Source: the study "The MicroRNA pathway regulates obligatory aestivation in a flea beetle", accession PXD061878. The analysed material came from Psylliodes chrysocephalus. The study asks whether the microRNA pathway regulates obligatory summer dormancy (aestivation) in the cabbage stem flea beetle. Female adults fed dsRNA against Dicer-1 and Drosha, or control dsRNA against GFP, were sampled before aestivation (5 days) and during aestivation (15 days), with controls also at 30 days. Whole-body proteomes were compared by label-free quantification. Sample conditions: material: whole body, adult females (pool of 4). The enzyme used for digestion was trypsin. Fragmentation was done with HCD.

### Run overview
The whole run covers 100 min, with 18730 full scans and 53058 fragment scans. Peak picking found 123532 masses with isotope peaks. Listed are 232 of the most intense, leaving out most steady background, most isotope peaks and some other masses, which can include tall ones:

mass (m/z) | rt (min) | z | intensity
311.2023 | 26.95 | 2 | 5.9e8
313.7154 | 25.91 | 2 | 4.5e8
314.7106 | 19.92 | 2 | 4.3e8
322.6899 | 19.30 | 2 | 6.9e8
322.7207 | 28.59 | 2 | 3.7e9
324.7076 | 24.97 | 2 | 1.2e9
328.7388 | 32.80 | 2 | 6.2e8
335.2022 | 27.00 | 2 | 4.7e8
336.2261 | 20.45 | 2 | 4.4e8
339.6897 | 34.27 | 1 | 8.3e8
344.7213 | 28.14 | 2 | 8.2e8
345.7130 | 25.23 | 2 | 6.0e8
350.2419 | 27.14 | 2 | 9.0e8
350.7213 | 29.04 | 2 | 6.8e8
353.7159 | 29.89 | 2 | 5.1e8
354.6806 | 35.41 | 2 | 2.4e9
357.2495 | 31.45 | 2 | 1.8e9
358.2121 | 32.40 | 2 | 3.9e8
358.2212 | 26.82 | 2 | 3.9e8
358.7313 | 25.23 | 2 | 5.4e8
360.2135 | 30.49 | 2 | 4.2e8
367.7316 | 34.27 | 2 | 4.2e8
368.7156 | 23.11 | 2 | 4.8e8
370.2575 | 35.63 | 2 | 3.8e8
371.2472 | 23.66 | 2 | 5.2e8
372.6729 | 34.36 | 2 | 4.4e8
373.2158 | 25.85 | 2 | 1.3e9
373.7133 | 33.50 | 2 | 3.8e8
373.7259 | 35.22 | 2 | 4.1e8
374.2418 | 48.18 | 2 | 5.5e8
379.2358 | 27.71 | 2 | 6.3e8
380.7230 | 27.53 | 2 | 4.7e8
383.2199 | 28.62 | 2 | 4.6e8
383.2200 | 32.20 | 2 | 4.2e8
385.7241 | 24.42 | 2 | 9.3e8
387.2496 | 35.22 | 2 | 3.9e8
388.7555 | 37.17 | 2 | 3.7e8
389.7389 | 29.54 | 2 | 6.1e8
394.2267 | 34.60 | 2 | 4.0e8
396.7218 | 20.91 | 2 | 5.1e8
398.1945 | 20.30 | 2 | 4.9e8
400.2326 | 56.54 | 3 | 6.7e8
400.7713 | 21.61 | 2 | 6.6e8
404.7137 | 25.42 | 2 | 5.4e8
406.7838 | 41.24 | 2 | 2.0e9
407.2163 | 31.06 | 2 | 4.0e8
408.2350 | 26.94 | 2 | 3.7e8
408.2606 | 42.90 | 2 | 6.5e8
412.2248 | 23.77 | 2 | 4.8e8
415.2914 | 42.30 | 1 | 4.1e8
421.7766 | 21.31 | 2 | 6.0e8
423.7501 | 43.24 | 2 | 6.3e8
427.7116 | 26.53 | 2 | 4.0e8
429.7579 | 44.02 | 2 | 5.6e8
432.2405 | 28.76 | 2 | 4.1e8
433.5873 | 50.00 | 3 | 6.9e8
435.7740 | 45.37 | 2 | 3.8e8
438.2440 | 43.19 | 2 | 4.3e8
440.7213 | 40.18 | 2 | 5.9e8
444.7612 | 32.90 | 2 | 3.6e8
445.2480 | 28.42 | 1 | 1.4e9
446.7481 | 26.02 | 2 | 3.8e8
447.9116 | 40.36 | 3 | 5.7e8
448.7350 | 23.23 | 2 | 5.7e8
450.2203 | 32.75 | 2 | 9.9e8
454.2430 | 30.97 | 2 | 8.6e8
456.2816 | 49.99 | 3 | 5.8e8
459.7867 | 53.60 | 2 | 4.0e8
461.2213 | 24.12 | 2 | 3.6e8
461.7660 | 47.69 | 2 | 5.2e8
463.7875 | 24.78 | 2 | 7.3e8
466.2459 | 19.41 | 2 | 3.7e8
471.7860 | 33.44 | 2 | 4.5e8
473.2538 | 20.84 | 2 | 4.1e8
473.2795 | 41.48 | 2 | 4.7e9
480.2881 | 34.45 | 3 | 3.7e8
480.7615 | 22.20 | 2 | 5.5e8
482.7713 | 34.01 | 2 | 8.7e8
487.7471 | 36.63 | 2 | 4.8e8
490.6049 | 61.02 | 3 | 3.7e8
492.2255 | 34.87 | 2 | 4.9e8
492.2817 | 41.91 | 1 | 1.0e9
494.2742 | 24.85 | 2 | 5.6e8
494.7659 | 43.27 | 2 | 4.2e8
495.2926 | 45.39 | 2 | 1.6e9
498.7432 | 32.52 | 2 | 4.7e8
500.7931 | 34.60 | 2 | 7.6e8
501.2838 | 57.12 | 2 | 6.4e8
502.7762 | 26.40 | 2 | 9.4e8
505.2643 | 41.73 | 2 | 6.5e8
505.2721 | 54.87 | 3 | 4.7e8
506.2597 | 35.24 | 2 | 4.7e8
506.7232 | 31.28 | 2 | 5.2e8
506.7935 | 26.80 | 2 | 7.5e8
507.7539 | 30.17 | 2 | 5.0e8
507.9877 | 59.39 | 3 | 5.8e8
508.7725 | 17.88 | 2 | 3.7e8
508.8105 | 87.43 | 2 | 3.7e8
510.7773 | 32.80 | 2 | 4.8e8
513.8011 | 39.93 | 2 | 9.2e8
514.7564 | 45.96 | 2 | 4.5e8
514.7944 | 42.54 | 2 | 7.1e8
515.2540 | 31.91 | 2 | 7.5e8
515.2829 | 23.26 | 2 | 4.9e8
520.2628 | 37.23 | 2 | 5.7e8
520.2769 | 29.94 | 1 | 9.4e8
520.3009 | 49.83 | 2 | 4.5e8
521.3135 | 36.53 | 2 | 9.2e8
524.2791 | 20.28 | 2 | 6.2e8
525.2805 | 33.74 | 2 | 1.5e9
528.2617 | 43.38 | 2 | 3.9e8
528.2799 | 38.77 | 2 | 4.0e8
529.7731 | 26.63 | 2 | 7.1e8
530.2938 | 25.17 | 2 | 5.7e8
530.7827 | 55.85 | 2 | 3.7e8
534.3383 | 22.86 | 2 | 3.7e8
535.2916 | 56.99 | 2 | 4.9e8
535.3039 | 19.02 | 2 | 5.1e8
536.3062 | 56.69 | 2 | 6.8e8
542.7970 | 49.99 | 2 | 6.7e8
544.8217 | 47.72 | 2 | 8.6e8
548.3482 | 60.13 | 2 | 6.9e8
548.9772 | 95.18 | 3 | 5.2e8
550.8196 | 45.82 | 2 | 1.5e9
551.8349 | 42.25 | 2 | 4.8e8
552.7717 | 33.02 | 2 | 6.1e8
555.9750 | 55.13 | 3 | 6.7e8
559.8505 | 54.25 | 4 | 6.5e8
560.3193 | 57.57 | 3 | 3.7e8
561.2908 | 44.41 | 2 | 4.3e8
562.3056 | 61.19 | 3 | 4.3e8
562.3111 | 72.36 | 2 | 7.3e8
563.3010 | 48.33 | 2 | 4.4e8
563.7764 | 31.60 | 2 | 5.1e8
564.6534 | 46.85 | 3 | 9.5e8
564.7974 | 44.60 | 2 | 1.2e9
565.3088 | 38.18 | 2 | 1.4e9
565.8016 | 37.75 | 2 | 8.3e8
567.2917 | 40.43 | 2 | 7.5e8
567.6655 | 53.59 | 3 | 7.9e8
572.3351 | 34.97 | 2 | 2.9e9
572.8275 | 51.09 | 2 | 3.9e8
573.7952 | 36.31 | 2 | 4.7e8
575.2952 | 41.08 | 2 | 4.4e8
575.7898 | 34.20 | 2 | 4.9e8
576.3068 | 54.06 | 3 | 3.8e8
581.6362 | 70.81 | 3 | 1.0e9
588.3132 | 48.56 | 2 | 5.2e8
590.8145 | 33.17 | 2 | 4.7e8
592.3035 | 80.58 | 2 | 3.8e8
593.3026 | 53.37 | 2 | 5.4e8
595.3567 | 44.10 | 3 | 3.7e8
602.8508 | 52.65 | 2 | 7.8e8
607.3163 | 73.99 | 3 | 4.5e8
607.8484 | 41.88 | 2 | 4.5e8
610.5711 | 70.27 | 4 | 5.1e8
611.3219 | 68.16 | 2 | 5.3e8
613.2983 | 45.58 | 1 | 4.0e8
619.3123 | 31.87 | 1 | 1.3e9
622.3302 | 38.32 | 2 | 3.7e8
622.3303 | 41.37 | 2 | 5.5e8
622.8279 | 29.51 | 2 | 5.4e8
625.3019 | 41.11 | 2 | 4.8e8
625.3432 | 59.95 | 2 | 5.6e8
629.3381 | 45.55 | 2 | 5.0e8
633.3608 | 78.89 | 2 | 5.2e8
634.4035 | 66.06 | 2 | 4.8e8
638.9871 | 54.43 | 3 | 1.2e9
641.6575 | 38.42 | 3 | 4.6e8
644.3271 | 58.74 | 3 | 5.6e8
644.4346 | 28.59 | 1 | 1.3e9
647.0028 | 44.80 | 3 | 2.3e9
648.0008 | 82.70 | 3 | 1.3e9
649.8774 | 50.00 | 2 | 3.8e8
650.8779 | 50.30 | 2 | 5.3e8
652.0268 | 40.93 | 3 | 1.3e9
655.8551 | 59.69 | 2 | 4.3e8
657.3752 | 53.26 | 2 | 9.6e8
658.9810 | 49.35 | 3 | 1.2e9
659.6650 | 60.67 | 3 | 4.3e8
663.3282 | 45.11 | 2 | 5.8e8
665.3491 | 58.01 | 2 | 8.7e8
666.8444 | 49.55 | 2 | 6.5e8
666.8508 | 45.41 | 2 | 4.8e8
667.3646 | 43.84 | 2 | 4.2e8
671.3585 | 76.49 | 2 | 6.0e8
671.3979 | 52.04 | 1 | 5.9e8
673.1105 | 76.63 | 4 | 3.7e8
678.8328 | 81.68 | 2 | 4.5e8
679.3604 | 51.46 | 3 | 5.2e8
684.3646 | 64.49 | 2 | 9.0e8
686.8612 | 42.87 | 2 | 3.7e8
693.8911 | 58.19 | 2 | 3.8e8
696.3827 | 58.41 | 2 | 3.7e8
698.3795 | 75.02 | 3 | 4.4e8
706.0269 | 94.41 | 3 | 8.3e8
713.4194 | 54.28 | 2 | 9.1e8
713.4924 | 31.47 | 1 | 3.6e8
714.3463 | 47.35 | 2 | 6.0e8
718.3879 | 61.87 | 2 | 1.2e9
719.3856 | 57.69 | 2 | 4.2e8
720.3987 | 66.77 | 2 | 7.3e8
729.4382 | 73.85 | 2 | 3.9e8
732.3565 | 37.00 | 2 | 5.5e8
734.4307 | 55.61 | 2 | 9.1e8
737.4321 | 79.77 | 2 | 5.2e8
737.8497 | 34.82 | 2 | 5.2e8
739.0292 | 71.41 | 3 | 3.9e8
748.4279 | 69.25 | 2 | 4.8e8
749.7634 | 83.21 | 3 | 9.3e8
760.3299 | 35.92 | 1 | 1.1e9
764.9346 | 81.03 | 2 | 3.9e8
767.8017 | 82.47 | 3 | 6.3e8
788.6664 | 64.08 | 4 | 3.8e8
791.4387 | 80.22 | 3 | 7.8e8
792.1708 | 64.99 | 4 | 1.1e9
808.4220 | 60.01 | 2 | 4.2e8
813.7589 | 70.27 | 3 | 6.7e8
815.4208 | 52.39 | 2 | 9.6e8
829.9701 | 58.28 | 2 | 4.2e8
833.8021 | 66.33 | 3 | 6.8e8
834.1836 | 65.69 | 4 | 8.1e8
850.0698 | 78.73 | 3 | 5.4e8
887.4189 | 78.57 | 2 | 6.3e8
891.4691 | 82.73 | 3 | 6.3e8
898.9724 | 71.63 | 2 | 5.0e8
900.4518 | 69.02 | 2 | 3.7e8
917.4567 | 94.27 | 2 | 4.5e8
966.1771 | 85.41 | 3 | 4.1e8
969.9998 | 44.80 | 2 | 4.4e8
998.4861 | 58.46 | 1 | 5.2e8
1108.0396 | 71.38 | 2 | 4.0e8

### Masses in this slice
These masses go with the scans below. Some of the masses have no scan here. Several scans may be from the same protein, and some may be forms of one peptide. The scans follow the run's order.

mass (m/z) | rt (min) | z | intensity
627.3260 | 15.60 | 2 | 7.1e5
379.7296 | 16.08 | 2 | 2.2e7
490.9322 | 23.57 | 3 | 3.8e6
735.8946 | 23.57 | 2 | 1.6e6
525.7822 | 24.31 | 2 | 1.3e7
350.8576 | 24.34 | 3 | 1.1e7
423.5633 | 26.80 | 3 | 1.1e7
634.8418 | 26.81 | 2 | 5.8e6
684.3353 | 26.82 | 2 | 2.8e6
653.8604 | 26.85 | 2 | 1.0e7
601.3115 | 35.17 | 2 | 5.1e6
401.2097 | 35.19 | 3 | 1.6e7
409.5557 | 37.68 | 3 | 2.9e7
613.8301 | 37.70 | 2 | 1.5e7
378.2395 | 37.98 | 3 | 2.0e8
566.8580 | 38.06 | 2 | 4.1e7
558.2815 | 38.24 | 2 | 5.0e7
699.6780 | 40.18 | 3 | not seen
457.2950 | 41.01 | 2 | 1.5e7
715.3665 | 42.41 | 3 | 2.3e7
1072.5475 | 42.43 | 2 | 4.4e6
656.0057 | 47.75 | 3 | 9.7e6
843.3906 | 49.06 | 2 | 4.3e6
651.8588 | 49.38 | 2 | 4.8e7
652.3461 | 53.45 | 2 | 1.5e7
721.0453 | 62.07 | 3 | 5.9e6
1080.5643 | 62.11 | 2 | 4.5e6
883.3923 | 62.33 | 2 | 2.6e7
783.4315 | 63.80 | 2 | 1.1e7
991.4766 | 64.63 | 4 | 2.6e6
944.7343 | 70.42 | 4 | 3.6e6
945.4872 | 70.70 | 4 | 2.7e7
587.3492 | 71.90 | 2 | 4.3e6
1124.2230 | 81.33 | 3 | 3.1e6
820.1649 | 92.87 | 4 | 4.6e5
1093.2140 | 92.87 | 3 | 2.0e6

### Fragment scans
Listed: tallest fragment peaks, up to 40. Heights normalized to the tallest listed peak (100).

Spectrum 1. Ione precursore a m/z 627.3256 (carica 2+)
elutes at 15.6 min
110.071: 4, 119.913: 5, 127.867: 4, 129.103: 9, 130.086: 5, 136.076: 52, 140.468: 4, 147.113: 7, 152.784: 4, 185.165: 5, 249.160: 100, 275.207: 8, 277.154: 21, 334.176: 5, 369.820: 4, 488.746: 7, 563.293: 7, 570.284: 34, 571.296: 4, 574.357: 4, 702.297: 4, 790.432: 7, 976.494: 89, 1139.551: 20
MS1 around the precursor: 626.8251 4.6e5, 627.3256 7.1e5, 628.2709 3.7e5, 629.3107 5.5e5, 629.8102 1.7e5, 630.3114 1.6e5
Peaks accounted for: {"y1": 147.113, "y2": 275.207, "y5": 574.357, "y7": 790.432, "y9": 976.494, "y9(2+)": 488.746, "y10": 1139.551, "y10(2+)": 570.284, "b2": 277.154, "b3": 334.176, "y1-H2O": 129.103, "y1-NH3": 130.086, "a2": 249.160, "imm(Y)": 136.076}
Best hit: IYGETDEAVKK isolated at M+1
Estimated confidence: 99%
Runners-up: none

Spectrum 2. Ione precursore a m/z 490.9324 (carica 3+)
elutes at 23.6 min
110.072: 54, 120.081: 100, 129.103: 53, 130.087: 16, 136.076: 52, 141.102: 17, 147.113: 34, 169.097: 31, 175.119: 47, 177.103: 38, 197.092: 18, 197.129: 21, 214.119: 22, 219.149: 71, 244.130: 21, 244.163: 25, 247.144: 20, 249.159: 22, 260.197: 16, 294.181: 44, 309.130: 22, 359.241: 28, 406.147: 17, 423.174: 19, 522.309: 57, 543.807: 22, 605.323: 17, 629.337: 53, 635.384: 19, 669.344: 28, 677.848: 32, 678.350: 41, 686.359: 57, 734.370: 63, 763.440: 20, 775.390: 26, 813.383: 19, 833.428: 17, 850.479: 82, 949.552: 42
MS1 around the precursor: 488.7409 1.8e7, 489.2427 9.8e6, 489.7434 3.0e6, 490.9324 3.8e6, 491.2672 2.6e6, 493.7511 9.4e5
Peaks accounted for: {"y1": 175.119, "y3": 359.241, "y4": 522.309, "y5": 635.384, "y6": 763.440, "y7": 850.479, "y8": 949.552, "y9(2+)": 543.807, "y12(2+)": 629.337, "y13(2+)": 686.359, "b2": 214.119, "y13-NH3(2+)": 677.848, "b2-NH3": 197.092, "internal GGGH": 309.130, "imm(H)": 110.072, "imm(Y)": 136.076, "y13-NH3(2+) iso1": 678.350}
Best hit: VNGGGHVSQIYAIR
Estimated confidence: 99%
Runners-up: none

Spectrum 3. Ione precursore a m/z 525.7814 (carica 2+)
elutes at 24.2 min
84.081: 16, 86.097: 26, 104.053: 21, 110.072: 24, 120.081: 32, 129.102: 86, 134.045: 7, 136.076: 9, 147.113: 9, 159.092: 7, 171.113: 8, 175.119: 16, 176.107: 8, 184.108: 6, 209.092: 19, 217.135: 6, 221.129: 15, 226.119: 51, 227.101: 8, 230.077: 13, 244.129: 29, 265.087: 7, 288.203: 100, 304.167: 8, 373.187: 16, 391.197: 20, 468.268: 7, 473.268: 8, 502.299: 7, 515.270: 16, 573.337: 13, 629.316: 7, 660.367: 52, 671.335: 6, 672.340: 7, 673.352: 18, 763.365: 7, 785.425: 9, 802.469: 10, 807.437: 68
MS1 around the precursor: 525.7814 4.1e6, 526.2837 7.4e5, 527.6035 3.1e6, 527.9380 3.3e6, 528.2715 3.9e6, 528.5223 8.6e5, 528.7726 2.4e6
Peaks accounted for: {"y1": 175.119, "y2": 288.203, "y4": 502.299, "y5": 573.337, "y6": 660.367, "y7": 807.437, "y8(2+)": 468.268, "b2": 244.129, "b3": 391.197, "b7": 763.365, "b2-H2O": 226.119, "b2-NH3": 227.101, "b3-H2O": 373.187, "internal AV": 171.113, "imm(K-NH3)": 84.081, "imm(L/I)": 86.097, "imm(F)": 120.081}
Best hit: DKFSAVDIR
Estimated confidence: 99%
Runners-up: none

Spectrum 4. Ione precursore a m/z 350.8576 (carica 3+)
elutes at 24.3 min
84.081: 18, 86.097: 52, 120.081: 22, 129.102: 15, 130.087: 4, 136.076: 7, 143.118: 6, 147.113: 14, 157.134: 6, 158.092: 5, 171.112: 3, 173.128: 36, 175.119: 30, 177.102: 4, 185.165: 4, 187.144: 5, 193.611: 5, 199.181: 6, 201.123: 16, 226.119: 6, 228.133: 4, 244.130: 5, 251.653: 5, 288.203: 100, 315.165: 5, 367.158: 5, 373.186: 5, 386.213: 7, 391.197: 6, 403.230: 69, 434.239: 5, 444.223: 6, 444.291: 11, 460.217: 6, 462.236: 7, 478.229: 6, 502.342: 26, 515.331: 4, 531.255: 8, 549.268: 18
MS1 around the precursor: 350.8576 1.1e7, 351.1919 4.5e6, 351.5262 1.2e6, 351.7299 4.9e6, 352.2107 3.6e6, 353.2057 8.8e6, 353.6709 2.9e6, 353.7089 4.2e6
Same neutral mass as scan 3, in a different charge state and at about the same time. Shared peaks include scan 3's b2, b3, y1 and y2.
Peaks accounted for: {"y1": 175.119, "y2": 288.203, "y3": 403.230, "y4(2+)": 251.653, "b2": 244.130, "b3": 391.197, "b4": 478.229, "b5": 549.268, "y1-NH3": 158.092, "b2-H2O": 226.119, "b3-H2O": 373.186, "b4-H2O": 460.217, "b5-H2O": 531.255, "internal AV-CO": 143.118, "internal AV": 171.112, "internal KFSA": 434.239, "imm(K-NH3)": 84.081, "imm(L/I)": 86.097, "imm(F)": 120.081}
Best hit: DKFSAVDIR
Estimated confidence: 99%
Runners-up: none

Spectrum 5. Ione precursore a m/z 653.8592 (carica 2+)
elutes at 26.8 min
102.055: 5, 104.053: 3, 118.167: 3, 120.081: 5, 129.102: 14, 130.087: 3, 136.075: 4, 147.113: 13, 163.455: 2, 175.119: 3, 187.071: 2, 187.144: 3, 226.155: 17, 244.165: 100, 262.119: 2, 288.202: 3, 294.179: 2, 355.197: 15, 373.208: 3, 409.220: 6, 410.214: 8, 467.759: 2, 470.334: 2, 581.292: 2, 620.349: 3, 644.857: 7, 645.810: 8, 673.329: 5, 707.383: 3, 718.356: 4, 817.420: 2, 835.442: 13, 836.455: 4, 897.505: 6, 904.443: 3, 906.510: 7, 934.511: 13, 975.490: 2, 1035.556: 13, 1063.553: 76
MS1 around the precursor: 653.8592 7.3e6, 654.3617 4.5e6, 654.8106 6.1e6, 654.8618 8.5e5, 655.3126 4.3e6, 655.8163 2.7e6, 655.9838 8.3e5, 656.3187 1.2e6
Peaks accounted for: {"y1": 147.113, "y2": 244.165, "y3": 373.208, "y8": 897.505, "b4": 410.214, "b6": 620.349, "b7": 707.383, "b8": 835.442, "b9": 934.511, "b9(2+)": 467.759, "b10": 1063.553, "y1-H2O": 129.102, "y1-NH3": 130.087, "y2-H2O": 226.155, "y3-H2O": 355.197, "b8-H2O(2+)": 409.220, "a9": 906.510, "a10": 1035.556, "precursor-H2O(2+)": 644.857, "imm(E)": 102.055}
Best hit: VN(-nh3)GRPLSQVEPK
Estimated confidence: 70%
Runners-up: none

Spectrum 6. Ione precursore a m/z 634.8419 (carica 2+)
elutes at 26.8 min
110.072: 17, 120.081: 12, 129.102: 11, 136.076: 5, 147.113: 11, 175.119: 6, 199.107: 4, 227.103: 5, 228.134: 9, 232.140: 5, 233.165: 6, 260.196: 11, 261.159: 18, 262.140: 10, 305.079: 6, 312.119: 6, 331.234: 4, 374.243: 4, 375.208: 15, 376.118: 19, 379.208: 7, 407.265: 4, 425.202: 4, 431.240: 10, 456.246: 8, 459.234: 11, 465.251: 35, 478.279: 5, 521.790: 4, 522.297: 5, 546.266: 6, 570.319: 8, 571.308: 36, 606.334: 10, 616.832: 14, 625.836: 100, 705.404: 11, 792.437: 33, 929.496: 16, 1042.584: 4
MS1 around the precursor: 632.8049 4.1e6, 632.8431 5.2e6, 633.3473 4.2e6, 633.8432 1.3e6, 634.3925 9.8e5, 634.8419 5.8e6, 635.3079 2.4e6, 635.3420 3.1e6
Peaks accounted for: {"y1": 175.119, "y2": 232.140, "y3": 379.208, "y4": 478.279, "y5": 606.334, "y6": 705.404, "y7": 792.437, "y8": 929.496, "y8(2+)": 465.251, "y9": 1042.584, "y9(2+)": 521.790, "y10(2+)": 570.319, "b2": 227.103, "y8-H2O(2+)": 456.246, "b4-H2O": 459.234, "b5-H2O": 546.266, "a2": 199.107, "precursor-H2O(2+)": 625.836, "internal VQ": 228.134, "imm(H)": 110.072, "imm(F)": 120.081, "y9(2+) iso1": 522.297}
Best hit: EPIHSVQVFGR
Estimated confidence: 99%
Runners-up: none

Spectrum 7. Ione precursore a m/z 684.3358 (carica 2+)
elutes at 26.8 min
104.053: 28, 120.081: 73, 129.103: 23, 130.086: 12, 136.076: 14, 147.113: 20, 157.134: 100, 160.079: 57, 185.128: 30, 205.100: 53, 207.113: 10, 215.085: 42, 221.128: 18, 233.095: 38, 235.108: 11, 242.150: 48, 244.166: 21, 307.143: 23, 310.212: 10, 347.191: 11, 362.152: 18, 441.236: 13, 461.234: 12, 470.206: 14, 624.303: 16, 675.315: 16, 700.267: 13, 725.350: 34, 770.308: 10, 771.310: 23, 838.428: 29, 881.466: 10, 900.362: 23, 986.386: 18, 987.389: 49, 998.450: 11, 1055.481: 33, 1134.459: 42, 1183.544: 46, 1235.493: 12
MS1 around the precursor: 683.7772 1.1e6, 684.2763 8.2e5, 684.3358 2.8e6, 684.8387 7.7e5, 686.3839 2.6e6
Peaks accounted for: {"y1": 147.113, "y3": 347.191, "y4": 461.234, "y5": 624.303, "y6": 725.350, "y7": 838.428, "y8": 998.450, "y9": 1055.481, "y11": 1183.544, "b2": 185.128, "b3": 242.150, "y1-H2O": 129.103, "y1-NH3": 130.086, "a2": 157.134, "imm(Y)": 136.076}
Best hit: AIGAGC(cam)ITYNAEK
Estimated confidence: 99%
Runners-up: none

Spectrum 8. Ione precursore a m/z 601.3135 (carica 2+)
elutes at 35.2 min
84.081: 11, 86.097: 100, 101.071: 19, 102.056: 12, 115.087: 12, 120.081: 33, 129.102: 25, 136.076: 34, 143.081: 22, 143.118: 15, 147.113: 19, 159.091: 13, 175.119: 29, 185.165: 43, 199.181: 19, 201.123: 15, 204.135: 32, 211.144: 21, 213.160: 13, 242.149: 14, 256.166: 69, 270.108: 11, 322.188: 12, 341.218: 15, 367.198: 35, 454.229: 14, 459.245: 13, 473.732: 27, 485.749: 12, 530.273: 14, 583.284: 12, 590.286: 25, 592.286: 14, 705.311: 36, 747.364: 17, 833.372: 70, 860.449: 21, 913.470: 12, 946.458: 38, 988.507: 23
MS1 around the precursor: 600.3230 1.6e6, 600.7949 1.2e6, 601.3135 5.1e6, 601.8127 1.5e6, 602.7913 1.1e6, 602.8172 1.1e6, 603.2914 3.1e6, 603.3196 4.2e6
Peaks accounted for: {"y1": 175.119, "y2": 322.188, "y3": 459.245, "y4": 590.286, "y5": 705.311, "y6": 833.372, "y7": 946.458, "y7(2+)": 473.732, "y8(2+)": 530.273, "b2": 143.081, "b3": 256.166, "a2": 115.087, "internal LQ": 242.149, "imm(L/I)": 86.097, "imm(Q)": 101.071, "imm(F)": 120.081}
Best hit: AALLQDMHFR
Estimated confidence: 99%
Runners-up: none
Further peaks fit a co-eluting peptide: VIQLNTLEDR, 2+, precursor 600.83. Ions: b2 213.160, b3 341.218, y6 747.364, y7 860.449, y8 988.507

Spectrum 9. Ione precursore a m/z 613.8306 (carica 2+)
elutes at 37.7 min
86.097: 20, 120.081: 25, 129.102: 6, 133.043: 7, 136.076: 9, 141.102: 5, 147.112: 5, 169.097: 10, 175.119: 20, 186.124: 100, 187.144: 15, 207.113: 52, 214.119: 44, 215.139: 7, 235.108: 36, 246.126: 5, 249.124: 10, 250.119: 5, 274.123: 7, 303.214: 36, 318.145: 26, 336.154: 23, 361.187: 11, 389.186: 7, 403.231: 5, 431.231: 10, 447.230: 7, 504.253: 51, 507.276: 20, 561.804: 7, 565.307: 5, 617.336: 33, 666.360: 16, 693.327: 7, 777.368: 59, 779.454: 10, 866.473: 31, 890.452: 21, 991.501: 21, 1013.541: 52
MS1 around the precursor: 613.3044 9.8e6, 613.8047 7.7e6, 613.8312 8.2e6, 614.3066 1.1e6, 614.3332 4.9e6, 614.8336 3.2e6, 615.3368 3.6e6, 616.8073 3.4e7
Peaks accounted for: {"y1": 175.119, "y2": 303.214, "y4": 565.307, "y5": 666.360, "y7": 866.473, "y8": 1013.541, "y8(2+)": 507.276, "b2": 214.119, "b3": 361.187, "a2": 186.124, "internal LT-CO": 187.144, "internal LT": 215.139, "internal TF": 249.124, "imm(L/I)": 86.097, "imm(F)": 120.081}
Best hit: NVFSLTFDKR
Estimated confidence: 99%
Runners-up: none
Further peaks fit a co-eluting peptide: SFTLC(cam)IGSNAR, 2+, precursor 613.30. Ions: b2 235.108, b3 336.154, y4 447.230, y5 504.253, y6 617.336, y7 777.368, y8 890.452, y9 991.501

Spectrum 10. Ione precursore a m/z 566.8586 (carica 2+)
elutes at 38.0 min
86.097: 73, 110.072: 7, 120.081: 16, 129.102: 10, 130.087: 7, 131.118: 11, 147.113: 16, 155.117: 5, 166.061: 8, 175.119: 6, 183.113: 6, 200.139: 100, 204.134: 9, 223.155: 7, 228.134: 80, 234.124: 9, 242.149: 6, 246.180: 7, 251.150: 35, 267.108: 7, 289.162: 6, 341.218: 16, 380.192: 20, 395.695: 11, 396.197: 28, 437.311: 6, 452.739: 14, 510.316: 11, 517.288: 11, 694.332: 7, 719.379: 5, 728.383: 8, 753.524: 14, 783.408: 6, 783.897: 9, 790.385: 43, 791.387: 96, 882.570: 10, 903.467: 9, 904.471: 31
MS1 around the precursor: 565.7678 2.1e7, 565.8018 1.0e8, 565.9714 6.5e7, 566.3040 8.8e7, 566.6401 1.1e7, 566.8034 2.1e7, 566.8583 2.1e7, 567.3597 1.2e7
Peaks accounted for: {"y1": 147.113, "y2": 204.134, "y7": 753.524, "y8": 882.570, "y9(2+)": 510.316, "b2": 251.150, "b3": 380.192, "y1-H2O": 129.102, "y1-NH3": 130.087, "a2": 223.155, "internal PILL": 437.311, "imm(L/I)": 86.097, "imm(H)": 110.072}
Best hit: LHEPILLLGK
Estimated confidence: 99%
Runners-up: none

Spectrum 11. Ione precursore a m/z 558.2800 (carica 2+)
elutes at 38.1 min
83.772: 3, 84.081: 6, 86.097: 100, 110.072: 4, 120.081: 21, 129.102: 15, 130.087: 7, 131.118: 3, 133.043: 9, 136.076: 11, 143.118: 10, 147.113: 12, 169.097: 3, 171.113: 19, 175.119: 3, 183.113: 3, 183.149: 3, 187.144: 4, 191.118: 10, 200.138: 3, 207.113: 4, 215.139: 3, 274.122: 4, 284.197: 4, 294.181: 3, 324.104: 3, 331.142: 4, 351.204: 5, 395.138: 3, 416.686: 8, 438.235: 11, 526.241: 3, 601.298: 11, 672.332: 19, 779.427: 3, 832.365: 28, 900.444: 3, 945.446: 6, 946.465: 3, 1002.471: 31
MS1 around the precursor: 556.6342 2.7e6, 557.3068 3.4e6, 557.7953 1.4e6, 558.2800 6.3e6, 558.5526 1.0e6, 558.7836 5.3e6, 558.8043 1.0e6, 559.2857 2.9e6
Peaks accounted for: {"y1": 147.113, "y2": 294.181, "y3": 351.204, "y4": 438.235, "y5": 601.298, "y6": 672.332, "y7": 832.365, "y7(2+)": 416.686, "y8": 945.446, "y9": 1002.471, "b2": 171.113, "b3": 284.197, "y1-H2O": 129.102, "y1-NH3": 130.087, "a2": 143.118, "internal LC(cam)": 274.122, "internal GLC(cam)": 331.142, "internal C(cam)AY": 395.138, "imm(K-NH3)": 84.081, "imm(L/I)": 86.097, "imm(F)": 120.081, "imm(C(cam))": 133.043, "imm(Y)": 136.076}
Best hit: IGLC(cam)AYSGFK
Estimated confidence: 99%
Runners-up: none

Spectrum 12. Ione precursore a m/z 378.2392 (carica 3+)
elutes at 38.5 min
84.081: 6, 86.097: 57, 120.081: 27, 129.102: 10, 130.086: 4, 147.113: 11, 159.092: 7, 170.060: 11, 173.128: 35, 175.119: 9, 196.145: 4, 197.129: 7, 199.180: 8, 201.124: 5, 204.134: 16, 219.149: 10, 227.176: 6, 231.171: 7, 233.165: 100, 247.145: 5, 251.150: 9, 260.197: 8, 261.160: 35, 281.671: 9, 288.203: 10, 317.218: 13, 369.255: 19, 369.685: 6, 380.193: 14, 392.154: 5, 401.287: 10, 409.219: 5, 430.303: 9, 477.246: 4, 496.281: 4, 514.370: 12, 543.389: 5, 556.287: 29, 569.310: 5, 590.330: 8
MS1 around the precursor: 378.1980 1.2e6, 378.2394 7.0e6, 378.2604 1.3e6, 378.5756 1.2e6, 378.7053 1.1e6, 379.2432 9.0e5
The same neutral mass as scan 10, in a different charge state and at about the same time. The peaks in common include scan 10's b2, b3, y1 and y2.
Peaks accounted for: {"y1": 147.113, "y2": 204.134, "y3": 317.218, "y4": 430.303, "y5": 543.389, "b2": 251.150, "b3": 380.193, "b4": 477.246, "b5": 590.330, "y1-H2O": 129.102, "y1-NH3": 130.086, "imm(K-NH3)": 84.081, "imm(L/I)": 86.097}
Best hit: LHEPILLLGK
Estimated confidence: 90%
Runners-up: none

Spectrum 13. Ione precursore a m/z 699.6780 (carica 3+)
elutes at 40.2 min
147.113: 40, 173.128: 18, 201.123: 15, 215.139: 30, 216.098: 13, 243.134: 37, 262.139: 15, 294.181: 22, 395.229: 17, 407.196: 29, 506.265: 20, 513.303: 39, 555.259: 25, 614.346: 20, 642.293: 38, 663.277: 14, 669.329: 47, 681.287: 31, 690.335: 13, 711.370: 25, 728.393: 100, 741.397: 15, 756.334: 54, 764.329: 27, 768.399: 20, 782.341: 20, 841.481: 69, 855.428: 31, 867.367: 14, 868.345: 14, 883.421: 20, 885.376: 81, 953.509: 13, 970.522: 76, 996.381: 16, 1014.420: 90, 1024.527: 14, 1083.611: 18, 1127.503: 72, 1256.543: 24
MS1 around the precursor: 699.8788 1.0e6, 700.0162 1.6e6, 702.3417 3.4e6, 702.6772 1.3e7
Peaks accounted for: {"y1": 147.113, "y2": 294.181, "y3": 395.229, "y4": 555.259, "y5": 642.293, "y6": 756.334, "y7": 885.376, "y8": 1014.420, "y9": 1127.503, "y10": 1256.543, "b5": 513.303, "b6": 614.346, "b7": 728.393, "b8": 841.481, "b9": 970.522, "b10": 1083.611, "y7-H2O": 867.367, "y7-NH3": 868.345, "b7-NH3": 711.370, "internal IT": 215.139, "internal TN": 216.098, "internal IE": 243.134}
Best hit: KVDGITNIELEENSC(cam)TFK
Estimated confidence: 99%
Runners-up: none

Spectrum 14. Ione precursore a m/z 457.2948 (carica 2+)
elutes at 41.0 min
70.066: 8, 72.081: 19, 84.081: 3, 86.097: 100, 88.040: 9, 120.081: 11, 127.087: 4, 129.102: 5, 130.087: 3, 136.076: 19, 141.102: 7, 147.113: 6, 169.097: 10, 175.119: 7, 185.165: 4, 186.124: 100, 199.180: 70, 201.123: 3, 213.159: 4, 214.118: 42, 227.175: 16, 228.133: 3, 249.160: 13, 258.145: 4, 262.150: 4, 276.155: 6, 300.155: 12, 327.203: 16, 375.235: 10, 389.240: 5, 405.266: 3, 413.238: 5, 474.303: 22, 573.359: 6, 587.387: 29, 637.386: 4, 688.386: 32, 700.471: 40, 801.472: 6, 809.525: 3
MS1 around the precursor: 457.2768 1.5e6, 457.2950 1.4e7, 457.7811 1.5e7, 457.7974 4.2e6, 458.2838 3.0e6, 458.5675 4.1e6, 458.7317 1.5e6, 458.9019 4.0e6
Peaks accounted for: {"y1": 175.119, "y2": 262.150, "y3": 375.235, "y4": 474.303, "y5": 587.387, "y6": 700.471, "b2": 214.118, "b3": 327.203, "a2": 186.124, "internal VL-CO": 185.165, "internal LL-CO": 199.180, "internal IS": 201.123, "internal VL": 213.159, "internal LL": 227.175, "imm(V)": 72.081, "imm(L/I)": 86.097}
Best hit: NVLLVISR
Estimated confidence: 99%
Runners-up: none

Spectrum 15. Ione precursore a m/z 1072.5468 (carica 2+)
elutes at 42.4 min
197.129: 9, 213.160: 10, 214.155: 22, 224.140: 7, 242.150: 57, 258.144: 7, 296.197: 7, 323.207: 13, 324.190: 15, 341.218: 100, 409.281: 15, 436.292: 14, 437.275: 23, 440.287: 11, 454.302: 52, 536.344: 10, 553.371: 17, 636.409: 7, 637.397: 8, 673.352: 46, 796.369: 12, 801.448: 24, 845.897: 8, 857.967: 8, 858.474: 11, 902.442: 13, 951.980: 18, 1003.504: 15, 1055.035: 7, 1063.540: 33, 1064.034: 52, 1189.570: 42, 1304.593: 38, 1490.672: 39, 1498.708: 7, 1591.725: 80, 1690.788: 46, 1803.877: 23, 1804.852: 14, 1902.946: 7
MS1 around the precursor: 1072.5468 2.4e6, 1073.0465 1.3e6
Peaks accounted for: {"y6": 673.352, "y7": 801.448, "y9": 1003.504, "y11": 1189.570, "y12": 1304.593, "y13": 1490.672, "y14": 1591.725, "y14(2+)": 796.369, "y15": 1690.788, "y15(2+)": 845.897, "y16": 1803.877, "y16(2+)": 902.442, "y17": 1902.946, "y17(2+)": 951.980, "b2": 242.150, "b3": 341.218, "b4": 454.302, "b5": 553.371, "y2-H2O": 258.144, "b2-H2O": 224.140, "b3-H2O": 323.207, "b3-NH3": 324.190, "b4-H2O": 436.292, "b4-NH3": 437.275, "b5-NH3": 536.344, "b6-H2O": 636.409, "b6-NH3": 637.397, "a2": 214.155, "precursor-H2O(2+)": 1063.540, "precursor-NH3(2+)": 1064.034, "internal LV": 213.160}
Best hit: QLVIVTWDGESDKPSNVEK
Estimated confidence: 75%
Runners-up: none

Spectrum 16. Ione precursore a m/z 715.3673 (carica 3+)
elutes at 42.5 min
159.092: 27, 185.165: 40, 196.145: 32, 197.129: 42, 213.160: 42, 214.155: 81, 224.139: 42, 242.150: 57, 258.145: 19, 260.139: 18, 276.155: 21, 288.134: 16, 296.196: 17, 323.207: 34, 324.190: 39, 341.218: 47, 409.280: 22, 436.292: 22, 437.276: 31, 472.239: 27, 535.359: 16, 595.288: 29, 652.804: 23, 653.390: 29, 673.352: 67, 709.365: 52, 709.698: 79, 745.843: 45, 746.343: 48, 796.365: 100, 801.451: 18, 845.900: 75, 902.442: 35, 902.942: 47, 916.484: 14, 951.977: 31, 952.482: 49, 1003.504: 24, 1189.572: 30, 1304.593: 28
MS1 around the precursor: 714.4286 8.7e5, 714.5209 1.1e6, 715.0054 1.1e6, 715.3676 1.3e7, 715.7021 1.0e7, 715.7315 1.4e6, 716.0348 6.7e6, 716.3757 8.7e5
Peaks accounted for: {"y2": 276.155, "y6": 673.352, "y7": 801.451, "y9": 1003.504, "y11": 1189.572, "y11(2+)": 595.288, "y12": 1304.593, "y12(2+)": 652.804, "y13(2+)": 745.843, "y14(2+)": 796.365, "y15(2+)": 845.900, "y16(2+)": 902.442, "y17(2+)": 951.977, "b2": 242.150, "b3": 341.218, "y2-H2O": 258.145, "y4-NH3": 472.239, "b2-H2O": 224.139, "b3-H2O": 323.207, "b3-NH3": 324.190, "b4-H2O": 436.292, "b4-NH3": 437.276, "b5-H2O": 535.359, "a2": 214.155, "precursor-H2O(3+)": 709.365, "precursor-NH3(3+)": 709.698, "internal LV-CO": 185.165, "internal LV": 213.160, "internal TW-CO": 260.139, "internal TW": 288.134, "imm(W)": 159.092, "y13(2+) iso1": 746.343, "y16(2+) iso1": 902.942, "y17(2+) iso1": 952.482}
Best hit: QLVIVTWDGESDKPSNVEK
Estimated confidence: 75%
Runners-up: none

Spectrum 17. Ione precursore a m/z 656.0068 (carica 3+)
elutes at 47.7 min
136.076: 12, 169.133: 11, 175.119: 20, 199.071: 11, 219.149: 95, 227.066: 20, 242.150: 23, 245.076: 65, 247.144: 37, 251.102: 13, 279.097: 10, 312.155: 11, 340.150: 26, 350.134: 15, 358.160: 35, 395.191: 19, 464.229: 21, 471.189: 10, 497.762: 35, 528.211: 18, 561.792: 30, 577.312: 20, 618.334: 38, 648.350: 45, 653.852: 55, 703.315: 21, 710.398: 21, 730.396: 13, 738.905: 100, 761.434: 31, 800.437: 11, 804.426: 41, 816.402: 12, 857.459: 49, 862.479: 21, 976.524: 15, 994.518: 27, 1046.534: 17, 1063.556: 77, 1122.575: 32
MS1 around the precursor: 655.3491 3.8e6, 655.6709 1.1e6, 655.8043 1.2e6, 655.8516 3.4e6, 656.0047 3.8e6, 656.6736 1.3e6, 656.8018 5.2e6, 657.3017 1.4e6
Peaks accounted for: {"y1": 175.119, "y7": 800.437, "y8": 857.459, "y9": 994.518, "y9(2+)": 497.762, "y11": 1122.575, "y11(2+)": 561.792, "y12(2+)": 618.334, "y13(2+)": 653.852, "y14(2+)": 710.398, "y15(2+)": 738.905, "y16(2+)": 804.426, "b2": 245.076, "b3": 358.160, "y15-NH3(2+)": 730.396, "b2-H2O": 227.066, "b3-H2O": 340.150, "b4-H2O": 471.189, "b5-H2O": 528.211, "internal IQ": 242.150}
Best hit: EDLMGLAIGAHGANIQQAR isolated at M+1
Estimated confidence: 99%
Runners-up: none

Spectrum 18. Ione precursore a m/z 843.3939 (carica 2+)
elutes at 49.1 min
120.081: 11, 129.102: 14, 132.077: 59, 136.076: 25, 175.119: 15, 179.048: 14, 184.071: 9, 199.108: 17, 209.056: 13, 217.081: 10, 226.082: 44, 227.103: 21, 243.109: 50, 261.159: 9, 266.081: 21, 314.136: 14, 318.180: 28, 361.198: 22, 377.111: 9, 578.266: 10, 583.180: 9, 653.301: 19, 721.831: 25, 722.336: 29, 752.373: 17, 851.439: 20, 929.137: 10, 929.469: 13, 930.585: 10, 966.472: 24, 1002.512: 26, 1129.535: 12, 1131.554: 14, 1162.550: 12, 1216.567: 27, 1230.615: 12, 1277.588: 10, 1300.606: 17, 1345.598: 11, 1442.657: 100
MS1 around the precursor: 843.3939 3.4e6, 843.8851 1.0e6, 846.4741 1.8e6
Peaks accounted for: {"y1": 175.119, "y2": 361.198, "y4": 653.301, "y5": 752.373, "y6": 851.439, "y7": 966.472, "y8": 1129.535, "y9": 1216.567, "y10": 1345.598, "y11": 1442.657, "y11(2+)": 721.831, "b2": 243.109, "b2-NH3": 226.082, "internal PE-CO": 199.108, "internal ES": 217.081, "internal PE": 227.103, "internal PES": 314.136, "imm(Y)": 136.076, "y11(2+) iso1": 722.336}
Best hit: NQPESYDVVYEWR isolated at M+1
Estimated confidence: 90%
Runners-up: none

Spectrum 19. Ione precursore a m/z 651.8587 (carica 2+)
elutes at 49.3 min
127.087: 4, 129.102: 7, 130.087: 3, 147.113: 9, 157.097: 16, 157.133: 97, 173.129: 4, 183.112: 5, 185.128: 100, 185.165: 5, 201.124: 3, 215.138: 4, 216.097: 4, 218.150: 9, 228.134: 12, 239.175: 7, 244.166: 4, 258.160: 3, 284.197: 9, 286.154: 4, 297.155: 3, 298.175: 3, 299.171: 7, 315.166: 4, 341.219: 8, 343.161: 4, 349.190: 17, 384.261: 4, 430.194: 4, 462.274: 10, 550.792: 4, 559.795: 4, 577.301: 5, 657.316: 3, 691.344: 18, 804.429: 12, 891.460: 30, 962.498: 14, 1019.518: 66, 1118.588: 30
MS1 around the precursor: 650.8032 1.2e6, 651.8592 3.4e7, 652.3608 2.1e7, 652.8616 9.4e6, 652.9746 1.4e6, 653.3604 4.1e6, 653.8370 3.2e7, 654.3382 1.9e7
Peaks accounted for: {"y1": 147.113, "y2": 218.150, "y3": 349.190, "y4": 462.274, "y5": 577.301, "y6": 691.344, "y7": 804.429, "y8": 891.460, "y9": 962.498, "y10": 1019.518, "y11": 1118.588, "y11(2+)": 559.795, "b2": 185.128, "b3": 284.197, "b4": 341.219, "y1-H2O": 129.102, "y1-NH3": 130.087, "y2-NH3": 201.124, "y11-H2O(2+)": 550.792, "a2": 157.133, "internal VG": 157.097, "internal GAS": 216.097, "internal LN": 228.134, "internal SLN-H2O": 297.155, "internal SLN": 315.166, "internal LND": 343.161, "internal SLND": 430.194}
Best hit: AIVGASLNDIMAK
Estimated confidence: 99%
Runners-up: none

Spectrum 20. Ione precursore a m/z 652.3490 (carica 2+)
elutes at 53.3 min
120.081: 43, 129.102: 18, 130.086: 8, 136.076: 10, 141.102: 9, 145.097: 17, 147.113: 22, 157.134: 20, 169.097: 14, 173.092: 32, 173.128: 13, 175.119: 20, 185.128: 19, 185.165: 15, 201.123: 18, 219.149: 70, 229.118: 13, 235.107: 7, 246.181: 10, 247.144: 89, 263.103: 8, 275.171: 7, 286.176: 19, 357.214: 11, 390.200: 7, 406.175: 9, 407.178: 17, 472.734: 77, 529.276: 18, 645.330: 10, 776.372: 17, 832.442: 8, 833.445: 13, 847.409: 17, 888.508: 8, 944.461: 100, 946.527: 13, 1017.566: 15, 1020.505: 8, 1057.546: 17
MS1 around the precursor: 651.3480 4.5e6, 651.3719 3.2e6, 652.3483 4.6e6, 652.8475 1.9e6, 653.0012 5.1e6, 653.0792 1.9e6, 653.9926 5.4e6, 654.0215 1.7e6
Compared with scan 19, the neutral mass is about 0.98 Da heavier. Shared peaks include that scan's b2 and y1. Moved by the same mass: scan 19's y10 to 1020.505.
Peaks accounted for: {"y1": 147.113, "y10": 1020.505, "b2": 185.128, "y1-H2O": 129.102, "y1-NH3": 130.086, "y2-NH3": 201.123, "a2": 157.134}
Best hit: AIVGASLN(deam)DIMAK
Estimated confidence: 50%
Runners-up: TANALSQDDIKK (20%)
Different peptides fit this precursor.

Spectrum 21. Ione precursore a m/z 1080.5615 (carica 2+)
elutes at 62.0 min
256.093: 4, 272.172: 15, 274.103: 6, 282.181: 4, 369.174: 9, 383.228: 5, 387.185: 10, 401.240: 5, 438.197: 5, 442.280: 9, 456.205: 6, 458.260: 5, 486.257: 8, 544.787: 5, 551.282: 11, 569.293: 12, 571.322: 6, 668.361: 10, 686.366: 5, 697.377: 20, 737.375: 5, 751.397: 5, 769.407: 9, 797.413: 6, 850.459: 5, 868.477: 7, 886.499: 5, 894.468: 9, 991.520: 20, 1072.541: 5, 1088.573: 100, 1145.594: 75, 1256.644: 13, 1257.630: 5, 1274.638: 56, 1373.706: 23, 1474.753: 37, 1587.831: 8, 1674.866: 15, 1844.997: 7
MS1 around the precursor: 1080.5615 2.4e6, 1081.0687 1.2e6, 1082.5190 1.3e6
Peaks accounted for: {"y2": 272.172, "y4": 442.280, "y5": 571.322, "y7": 797.413, "y8": 894.468, "y9": 991.520, "y10": 1088.573, "y10(2+)": 544.787, "y11": 1145.594, "y12": 1274.638, "y13": 1373.706, "y14": 1474.753, "y15": 1587.831, "y16": 1674.866, "b3": 274.103, "b4": 387.185, "b5": 486.257, "b7": 686.366, "b9": 886.499, "b11": 1072.541, "b3-H2O": 256.093, "b4-H2O": 369.174, "b7-H2O": 668.361, "b8-H2O": 769.407, "b9-H2O": 868.477, "a5": 458.260, "internal VSLT": 401.240}
Best hit: GESIVSLTVEGPPPPEEGLPR
Estimated confidence: 99%
Runners-up: none

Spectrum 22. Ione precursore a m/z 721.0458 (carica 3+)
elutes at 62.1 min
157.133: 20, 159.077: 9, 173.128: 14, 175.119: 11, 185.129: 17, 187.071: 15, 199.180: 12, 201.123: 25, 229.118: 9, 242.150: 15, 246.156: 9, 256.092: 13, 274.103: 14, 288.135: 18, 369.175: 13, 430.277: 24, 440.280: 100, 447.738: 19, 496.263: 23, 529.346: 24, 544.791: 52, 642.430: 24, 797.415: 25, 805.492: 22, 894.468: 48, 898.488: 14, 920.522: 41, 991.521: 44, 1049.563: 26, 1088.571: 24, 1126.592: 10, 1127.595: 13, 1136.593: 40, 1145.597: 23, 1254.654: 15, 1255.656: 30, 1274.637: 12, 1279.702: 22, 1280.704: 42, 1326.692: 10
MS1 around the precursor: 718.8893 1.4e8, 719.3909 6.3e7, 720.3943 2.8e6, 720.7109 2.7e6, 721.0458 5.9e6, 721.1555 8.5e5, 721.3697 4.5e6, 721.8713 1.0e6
Peaks accounted for: {"y1": 175.119, "y7": 797.415, "y8": 894.468, "y8(2+)": 447.738, "y9": 991.521, "y9(2+)": 496.263, "y10": 1088.571, "y10(2+)": 544.791, "y11": 1145.597, "y12": 1274.637, "b2": 187.071, "b3": 274.103, "b3-H2O": 256.092, "b4-H2O": 369.175, "a2": 159.077}
Best hit: GESIVSLTVEGPPPPEEGLPR isolated at M+1
Estimated confidence: 90%
Runners-up: none

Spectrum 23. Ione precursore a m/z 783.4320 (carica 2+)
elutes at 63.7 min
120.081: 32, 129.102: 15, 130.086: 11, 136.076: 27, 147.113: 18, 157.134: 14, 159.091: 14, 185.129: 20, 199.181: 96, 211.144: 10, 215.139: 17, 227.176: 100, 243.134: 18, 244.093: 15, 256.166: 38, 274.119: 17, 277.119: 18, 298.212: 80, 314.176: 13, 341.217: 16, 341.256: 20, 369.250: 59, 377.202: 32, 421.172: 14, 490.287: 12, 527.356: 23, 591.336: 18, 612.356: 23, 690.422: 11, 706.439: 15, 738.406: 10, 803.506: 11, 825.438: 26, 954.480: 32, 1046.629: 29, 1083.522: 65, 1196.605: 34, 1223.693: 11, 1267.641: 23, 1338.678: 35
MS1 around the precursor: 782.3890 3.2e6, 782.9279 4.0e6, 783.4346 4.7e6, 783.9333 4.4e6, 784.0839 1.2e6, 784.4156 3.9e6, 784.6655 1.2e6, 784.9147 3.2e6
Peaks accounted for: {"y1": 147.113, "y5": 527.356, "y6": 690.422, "y7": 803.506, "y10": 1046.629, "b4": 421.172, "y1-H2O": 129.102, "y1-NH3": 130.086, "b3-H2O": 274.119, "imm(F)": 120.081, "imm(Y)": 136.076}
Best hit: GSFEVGSVIYPVAIK
Estimated confidence: 90%
Runners-up: none
Further peaks fit a co-eluting peptide: LLAAIEESFTITEK, 2+, precursor 782.93. Ions: b2 227.176, b3 298.212, b4 369.250, y3 377.202, y4 490.287, y5 591.336, y6 738.406, y7 825.438, y8 954.480, y9 1083.522, y10 1196.605, y11 1267.641, y12 1338.678

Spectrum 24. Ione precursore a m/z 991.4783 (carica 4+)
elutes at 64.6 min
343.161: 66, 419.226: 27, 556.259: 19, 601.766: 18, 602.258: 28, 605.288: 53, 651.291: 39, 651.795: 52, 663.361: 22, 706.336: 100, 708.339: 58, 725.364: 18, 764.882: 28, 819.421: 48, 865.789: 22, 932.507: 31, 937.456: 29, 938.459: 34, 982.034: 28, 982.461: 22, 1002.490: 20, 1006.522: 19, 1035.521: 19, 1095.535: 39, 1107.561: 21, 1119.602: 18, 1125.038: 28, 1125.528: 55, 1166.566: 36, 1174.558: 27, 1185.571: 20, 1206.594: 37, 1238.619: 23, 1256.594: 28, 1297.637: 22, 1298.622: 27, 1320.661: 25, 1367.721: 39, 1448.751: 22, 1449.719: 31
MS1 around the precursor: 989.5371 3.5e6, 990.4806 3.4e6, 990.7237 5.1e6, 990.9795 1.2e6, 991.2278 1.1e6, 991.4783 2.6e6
Peaks accounted for: no assignments
Best hit: unassigned

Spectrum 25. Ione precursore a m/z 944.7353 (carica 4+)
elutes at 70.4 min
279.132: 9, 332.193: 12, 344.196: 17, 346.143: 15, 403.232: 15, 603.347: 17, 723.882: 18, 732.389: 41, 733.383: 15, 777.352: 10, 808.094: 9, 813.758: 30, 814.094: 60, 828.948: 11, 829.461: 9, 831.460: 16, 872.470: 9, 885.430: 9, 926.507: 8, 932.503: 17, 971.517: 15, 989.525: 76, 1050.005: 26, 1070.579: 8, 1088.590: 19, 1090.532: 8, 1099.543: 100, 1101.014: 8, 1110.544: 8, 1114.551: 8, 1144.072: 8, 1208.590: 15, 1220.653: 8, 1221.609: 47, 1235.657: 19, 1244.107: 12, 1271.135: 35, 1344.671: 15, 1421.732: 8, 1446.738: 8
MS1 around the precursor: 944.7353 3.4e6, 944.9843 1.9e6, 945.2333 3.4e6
Peaks accounted for: {"y3": 332.193, "y4": 403.232, "y6": 603.347, "y7": 732.389, "y8": 831.460, "y9": 932.503, "y10": 989.525, "y11": 1088.590, "y12": 1235.657, "b8": 885.430, "b10": 1110.544, "b13": 1421.732, "b19(2+)": 1050.005, "b20(2+)": 1099.543, "b22(2+)": 1221.609, "b23(2+)": 1271.135, "b24(2+)": 1344.671, "y10-H2O": 971.517, "y11-H2O": 1070.579, "b20-H2O(2+)": 1090.532, "internal VPF": 344.196}
Best hit: VKIEGDNEPQPTIPHEEGQVPFVFVGTVESIANAK
Estimated confidence: 90%
Runners-up: none

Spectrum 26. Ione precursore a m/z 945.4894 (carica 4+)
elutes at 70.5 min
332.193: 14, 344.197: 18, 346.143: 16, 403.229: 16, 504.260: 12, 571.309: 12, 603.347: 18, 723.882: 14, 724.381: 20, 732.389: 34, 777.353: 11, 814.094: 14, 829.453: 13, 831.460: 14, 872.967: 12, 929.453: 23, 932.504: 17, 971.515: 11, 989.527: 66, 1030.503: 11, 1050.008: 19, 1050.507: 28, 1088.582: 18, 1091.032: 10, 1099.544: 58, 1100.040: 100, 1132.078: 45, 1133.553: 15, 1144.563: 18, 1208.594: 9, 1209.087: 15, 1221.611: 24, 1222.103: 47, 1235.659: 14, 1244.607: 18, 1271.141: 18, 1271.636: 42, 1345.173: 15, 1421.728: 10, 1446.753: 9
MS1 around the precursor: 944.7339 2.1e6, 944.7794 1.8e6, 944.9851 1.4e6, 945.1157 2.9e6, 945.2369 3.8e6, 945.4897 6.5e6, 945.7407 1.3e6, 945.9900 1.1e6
Peaks accounted for: {"y3": 332.193, "y4": 403.229, "y6": 603.347, "y7": 732.389, "y8": 831.460, "y9": 932.504, "y10": 989.527, "y11": 1088.582, "y12": 1235.659, "b13": 1421.728, "b19(2+)": 1050.008, "b20(2+)": 1099.544, "b22(2+)": 1221.611, "b23(2+)": 1271.141, "y10-H2O": 971.515, "b20-NH3(2+)": 1091.032, "internal VPF": 344.197, "b19(2+) iso1": 1050.507, "b20(2+) iso1": 1100.040, "b22(2+) iso1": 1222.103, "b23(2+) iso1": 1271.636}
Best hit: VKIEGDNEPQPTIPHEEGQVPFVFVGTVESIANAK isolated at M+3
Estimated confidence: 90%
Runners-up: none

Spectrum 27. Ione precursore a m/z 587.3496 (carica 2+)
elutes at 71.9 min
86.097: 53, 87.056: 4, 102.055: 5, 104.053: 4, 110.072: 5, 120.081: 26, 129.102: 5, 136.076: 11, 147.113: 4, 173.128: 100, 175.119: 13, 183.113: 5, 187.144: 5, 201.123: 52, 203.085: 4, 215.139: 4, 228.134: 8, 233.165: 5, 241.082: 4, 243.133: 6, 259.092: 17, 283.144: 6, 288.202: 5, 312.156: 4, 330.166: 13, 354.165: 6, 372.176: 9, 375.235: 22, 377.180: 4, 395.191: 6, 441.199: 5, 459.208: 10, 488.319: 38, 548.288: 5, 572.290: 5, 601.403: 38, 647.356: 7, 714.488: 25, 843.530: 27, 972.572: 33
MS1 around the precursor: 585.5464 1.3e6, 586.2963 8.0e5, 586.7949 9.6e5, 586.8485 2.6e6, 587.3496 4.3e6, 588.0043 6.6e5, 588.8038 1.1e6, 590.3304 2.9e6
Peaks accounted for: {"y1": 175.119, "y2": 288.202, "y3": 375.235, "y4": 488.319, "y5": 601.403, "y6": 714.488, "y7": 843.530, "y8": 972.572, "b2": 201.123, "b3": 330.166, "b4": 459.208, "b5": 572.290, "b2-H2O": 183.113, "b3-H2O": 312.156, "b4-H2O": 441.199, "a2": 173.128, "internal LE-CO": 215.139, "internal EE-H2O": 241.082, "internal LE": 243.133, "internal EE": 259.092, "internal LEE-H2O": 354.165, "internal LEE": 372.176, "imm(L/I)": 86.097, "imm(E)": 102.055}
Best hit: SLEELIISLR isolated at M+1
Estimated confidence: 99%
Runners-up: none

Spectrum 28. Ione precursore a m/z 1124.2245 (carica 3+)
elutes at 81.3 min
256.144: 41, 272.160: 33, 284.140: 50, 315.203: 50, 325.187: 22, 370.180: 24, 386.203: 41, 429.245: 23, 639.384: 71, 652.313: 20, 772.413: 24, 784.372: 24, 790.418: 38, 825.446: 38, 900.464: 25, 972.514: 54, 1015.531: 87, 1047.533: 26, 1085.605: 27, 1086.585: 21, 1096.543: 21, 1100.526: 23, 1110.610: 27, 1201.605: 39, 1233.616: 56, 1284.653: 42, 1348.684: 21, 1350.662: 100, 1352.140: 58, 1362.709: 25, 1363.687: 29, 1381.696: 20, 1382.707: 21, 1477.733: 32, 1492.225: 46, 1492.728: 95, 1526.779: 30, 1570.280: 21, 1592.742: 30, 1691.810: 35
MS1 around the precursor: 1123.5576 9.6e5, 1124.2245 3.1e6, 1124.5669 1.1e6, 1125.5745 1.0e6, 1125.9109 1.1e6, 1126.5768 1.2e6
Peaks accounted for: {"y3": 315.203, "y4": 429.245, "y6": 639.384, "y8": 825.446, "y9": 972.514, "y10": 1085.605, "y12": 1362.709, "y24(2+)": 1350.662, "y26(2+)": 1492.225, "b3": 272.160, "b4": 386.203, "b6-NH3": 652.313, "internal PLN": 325.187, "y26(2+) iso1": 1492.728}
Best hit: TVANPWPTWTGVMHADEINYLFGEPLNPAK isolated at M+2
Estimated confidence: 90%
Runners-up: none

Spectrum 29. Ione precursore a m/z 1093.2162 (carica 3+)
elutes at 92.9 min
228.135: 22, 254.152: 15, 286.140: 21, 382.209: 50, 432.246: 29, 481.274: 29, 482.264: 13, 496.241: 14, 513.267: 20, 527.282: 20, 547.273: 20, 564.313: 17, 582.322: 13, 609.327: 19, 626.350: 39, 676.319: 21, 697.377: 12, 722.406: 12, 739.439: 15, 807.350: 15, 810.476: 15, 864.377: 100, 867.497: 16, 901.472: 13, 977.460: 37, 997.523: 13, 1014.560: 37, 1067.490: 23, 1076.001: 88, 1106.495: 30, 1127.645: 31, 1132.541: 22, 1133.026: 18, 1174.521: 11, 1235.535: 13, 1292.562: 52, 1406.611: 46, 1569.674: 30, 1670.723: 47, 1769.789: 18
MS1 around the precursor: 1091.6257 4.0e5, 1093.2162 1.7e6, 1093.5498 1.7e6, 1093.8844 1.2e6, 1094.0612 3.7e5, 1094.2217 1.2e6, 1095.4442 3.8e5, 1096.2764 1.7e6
Peaks accounted for: {"y4": 432.246, "y5": 547.273, "y6": 676.319, "y7": 807.350, "y8": 864.377, "y9": 977.460, "y10": 1106.495, "y11": 1235.535, "y12": 1292.562, "y13": 1406.611, "y14": 1569.674, "y15": 1670.723, "y16": 1769.789, "y20(2+)": 1076.001, "y21(2+)": 1132.541, "b3": 286.140, "b5": 513.267, "b6": 626.350, "b7": 739.439, "b8": 810.476, "b9": 867.497, "b10": 1014.560, "b11": 1127.645, "y20-NH3(2+)": 1067.490, "b5-NH3": 496.241, "b6-NH3": 609.327, "b7-NH3": 722.406, "internal LN": 228.135, "internal PGV": 254.152, "internal PGVQ": 382.209, "internal PGVQV": 481.274, "internal PGVQVT": 582.322}
Best hit: VDALNILAGFLPGVQVTYNGEEIGMEDGEVK
Estimated confidence: 99%
Runners-up: none

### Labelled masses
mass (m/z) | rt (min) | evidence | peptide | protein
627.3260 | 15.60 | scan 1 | IYGETDEAVKK isolated at M+1 | Agenet-like domain-containing protein (A0A9P0CHW2)
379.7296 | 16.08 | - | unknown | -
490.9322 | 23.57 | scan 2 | VNGGGHVSQIYAIR | Small ribosomal subunit protein uS9 (A0A9P0G587)
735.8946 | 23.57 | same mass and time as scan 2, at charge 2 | VNGGGHVSQIYAIR | Small ribosomal subunit protein uS9 (A0A9P0G587)
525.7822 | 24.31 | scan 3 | DKFSAVDIR | Small ribosomal subunit protein uS9 (A0A9P0G587)
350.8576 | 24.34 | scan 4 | DKFSAVDIR | Small ribosomal subunit protein uS9 (A0A9P0G587)
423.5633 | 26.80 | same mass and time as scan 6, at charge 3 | EPIHSVQVFGR | Small ribosomal subunit protein uS9 (A0A9P0G587)
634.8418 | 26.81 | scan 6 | EPIHSVQVFGR | Small ribosomal subunit protein uS9 (A0A9P0G587)
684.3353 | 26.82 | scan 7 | AIGAGC(cam)ITYNAEK | Agenet-like domain-containing protein (A0A9P0CHW2)
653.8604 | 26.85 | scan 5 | VN(-nh3)GRPLSQVEPK (uncertain) | Small ribosomal subunit protein uS9 (A0A9P0G587), if the peptide is right
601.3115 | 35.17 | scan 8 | AALLQDMHFR | Agenet-like domain-containing protein (A0A9P0CHW2)
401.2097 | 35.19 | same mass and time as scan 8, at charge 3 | AALLQDMHFR | Agenet-like domain-containing protein (A0A9P0CHW2)
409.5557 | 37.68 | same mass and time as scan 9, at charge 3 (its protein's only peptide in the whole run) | NVFSLTFDKR | Lysosome-associated membrane glycoprotein 5 (A0A9P0CIU5) (rests on one peptide)
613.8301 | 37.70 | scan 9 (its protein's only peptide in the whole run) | NVFSLTFDKR | Lysosome-associated membrane glycoprotein 5 (A0A9P0CIU5) (rests on one peptide)
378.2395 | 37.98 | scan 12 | LHEPILLLGK | Small ribosomal subunit protein uS9 (A0A9P0G587)
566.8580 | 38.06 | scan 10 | LHEPILLLGK | Small ribosomal subunit protein uS9 (A0A9P0G587)
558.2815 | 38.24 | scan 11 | IGLC(cam)AYSGFK | Large ribosomal subunit protein eL24 (A0A9P0CLS3)
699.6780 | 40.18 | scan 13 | KVDGITNIELEENSC(cam)TFK | Agenet-like domain-containing protein (A0A9P0CHW2)
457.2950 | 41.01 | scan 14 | NVLLVISR | Agenet-like domain-containing protein (A0A9P0CHW2)
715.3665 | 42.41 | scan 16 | QLVIVTWDGESDKPSNVEK (uncertain) | -
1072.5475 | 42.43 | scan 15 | QLVIVTWDGESDKPSNVEK (uncertain) | -
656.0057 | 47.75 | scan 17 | EDLMGLAIGAHGANIQQAR isolated at M+1 | Agenet-like domain-containing protein (A0A9P0CHW2)
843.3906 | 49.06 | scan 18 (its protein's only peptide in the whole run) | NQPESYDVVYEWR isolated at M+1 | alpha-glucosidase (A0A9P0G5P4) (rests on one peptide)
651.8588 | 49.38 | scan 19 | AIVGASLNDIMAK | Large ribosomal subunit protein eL24 (A0A9P0CLS3)
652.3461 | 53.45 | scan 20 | AIVGASLN(deam)DIMAK (uncertain) | Large ribosomal subunit protein eL24 (A0A9P0CLS3), if the peptide is right
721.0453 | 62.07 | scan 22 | GESIVSLTVEGPPPPEEGLPR isolated at M+1 | Small nuclear ribonucleoprotein-associated protein (A0A9P0GFL3)
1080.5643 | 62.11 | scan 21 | GESIVSLTVEGPPPPEEGLPR | Small nuclear ribonucleoprotein-associated protein (A0A9P0GFL3)
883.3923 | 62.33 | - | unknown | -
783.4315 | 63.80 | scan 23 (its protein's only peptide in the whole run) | GSFEVGSVIYPVAIK | Phospholipid/glycerol acyltransferase domain-containing protein (A0A9P0D0M7) (rests on one peptide)
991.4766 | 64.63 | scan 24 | unknown | -
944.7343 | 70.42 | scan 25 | VKIEGDNEPQPTIPHEEGQVPFVFVGTVESIANAK | Agenet-like domain-containing protein (A0A9P0CHW2)
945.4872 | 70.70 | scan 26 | VKIEGDNEPQPTIPHEEGQVPFVFVGTVESIANAK isolated at M+3 | Agenet-like domain-containing protein (A0A9P0CHW2)
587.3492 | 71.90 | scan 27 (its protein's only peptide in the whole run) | SLEELIISLR isolated at M+1 | 3-hydroxyisobutyryl-CoA hydrolase, mitochondrial (A0A9P0CYV3) (rests on one peptide)
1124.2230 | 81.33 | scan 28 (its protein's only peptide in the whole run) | TVANPWPTWTGVMHADEINYLFGEPLNPAK isolated at M+2 | Acetylcholinesterase (A0A9P0CF69) (rests on one peptide)
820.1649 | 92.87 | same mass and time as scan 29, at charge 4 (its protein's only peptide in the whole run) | VDALNILAGFLPGVQVTYNGEEIGMEDGEVK | alpha-glucosidase (A0A9P0G5P4) (rests on one peptide)
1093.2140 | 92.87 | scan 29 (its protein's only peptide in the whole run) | VDALNILAGFLPGVQVTYNGEEIGMEDGEVK | alpha-glucosidase (A0A9P0G5P4) (rests on one peptide)

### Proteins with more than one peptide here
- Scans 1, 7, 8, 13, 14, 17, 25 and 26: 7 peptides of Agenet-like domain-containing protein (PSYICH_LOCUS2203, A0A9P0CHW2). These scans cover residues 181-201, 209-218, 256-303 and 345-379 of its 619 residues.
- Scans 2, 3, 4, 6, 10 and 12: 4 peptides of Small ribosomal subunit protein uS9 (PSYICH_LOCUS1641, A0A9P0G587). These scans cover residues 11-21, 57-75 and 78-91 of its 152 residues. Scan 5 may belong here too.
- Scans 11 and 19: 2 peptides of Large ribosomal subunit protein eL24 (PSYICH_LOCUS2369, A0A9P0CLS3). These scans cover residues 3-12 and 81-93 of its 154 residues. Scan 20 may belong here too.
- Scans 18 and 29: 2 peptides of alpha-glucosidase (PSYICH_LOCUS1132, A0A9P0G5P4). These scans cover residues 261-273 and 372-402 of its 566 residues.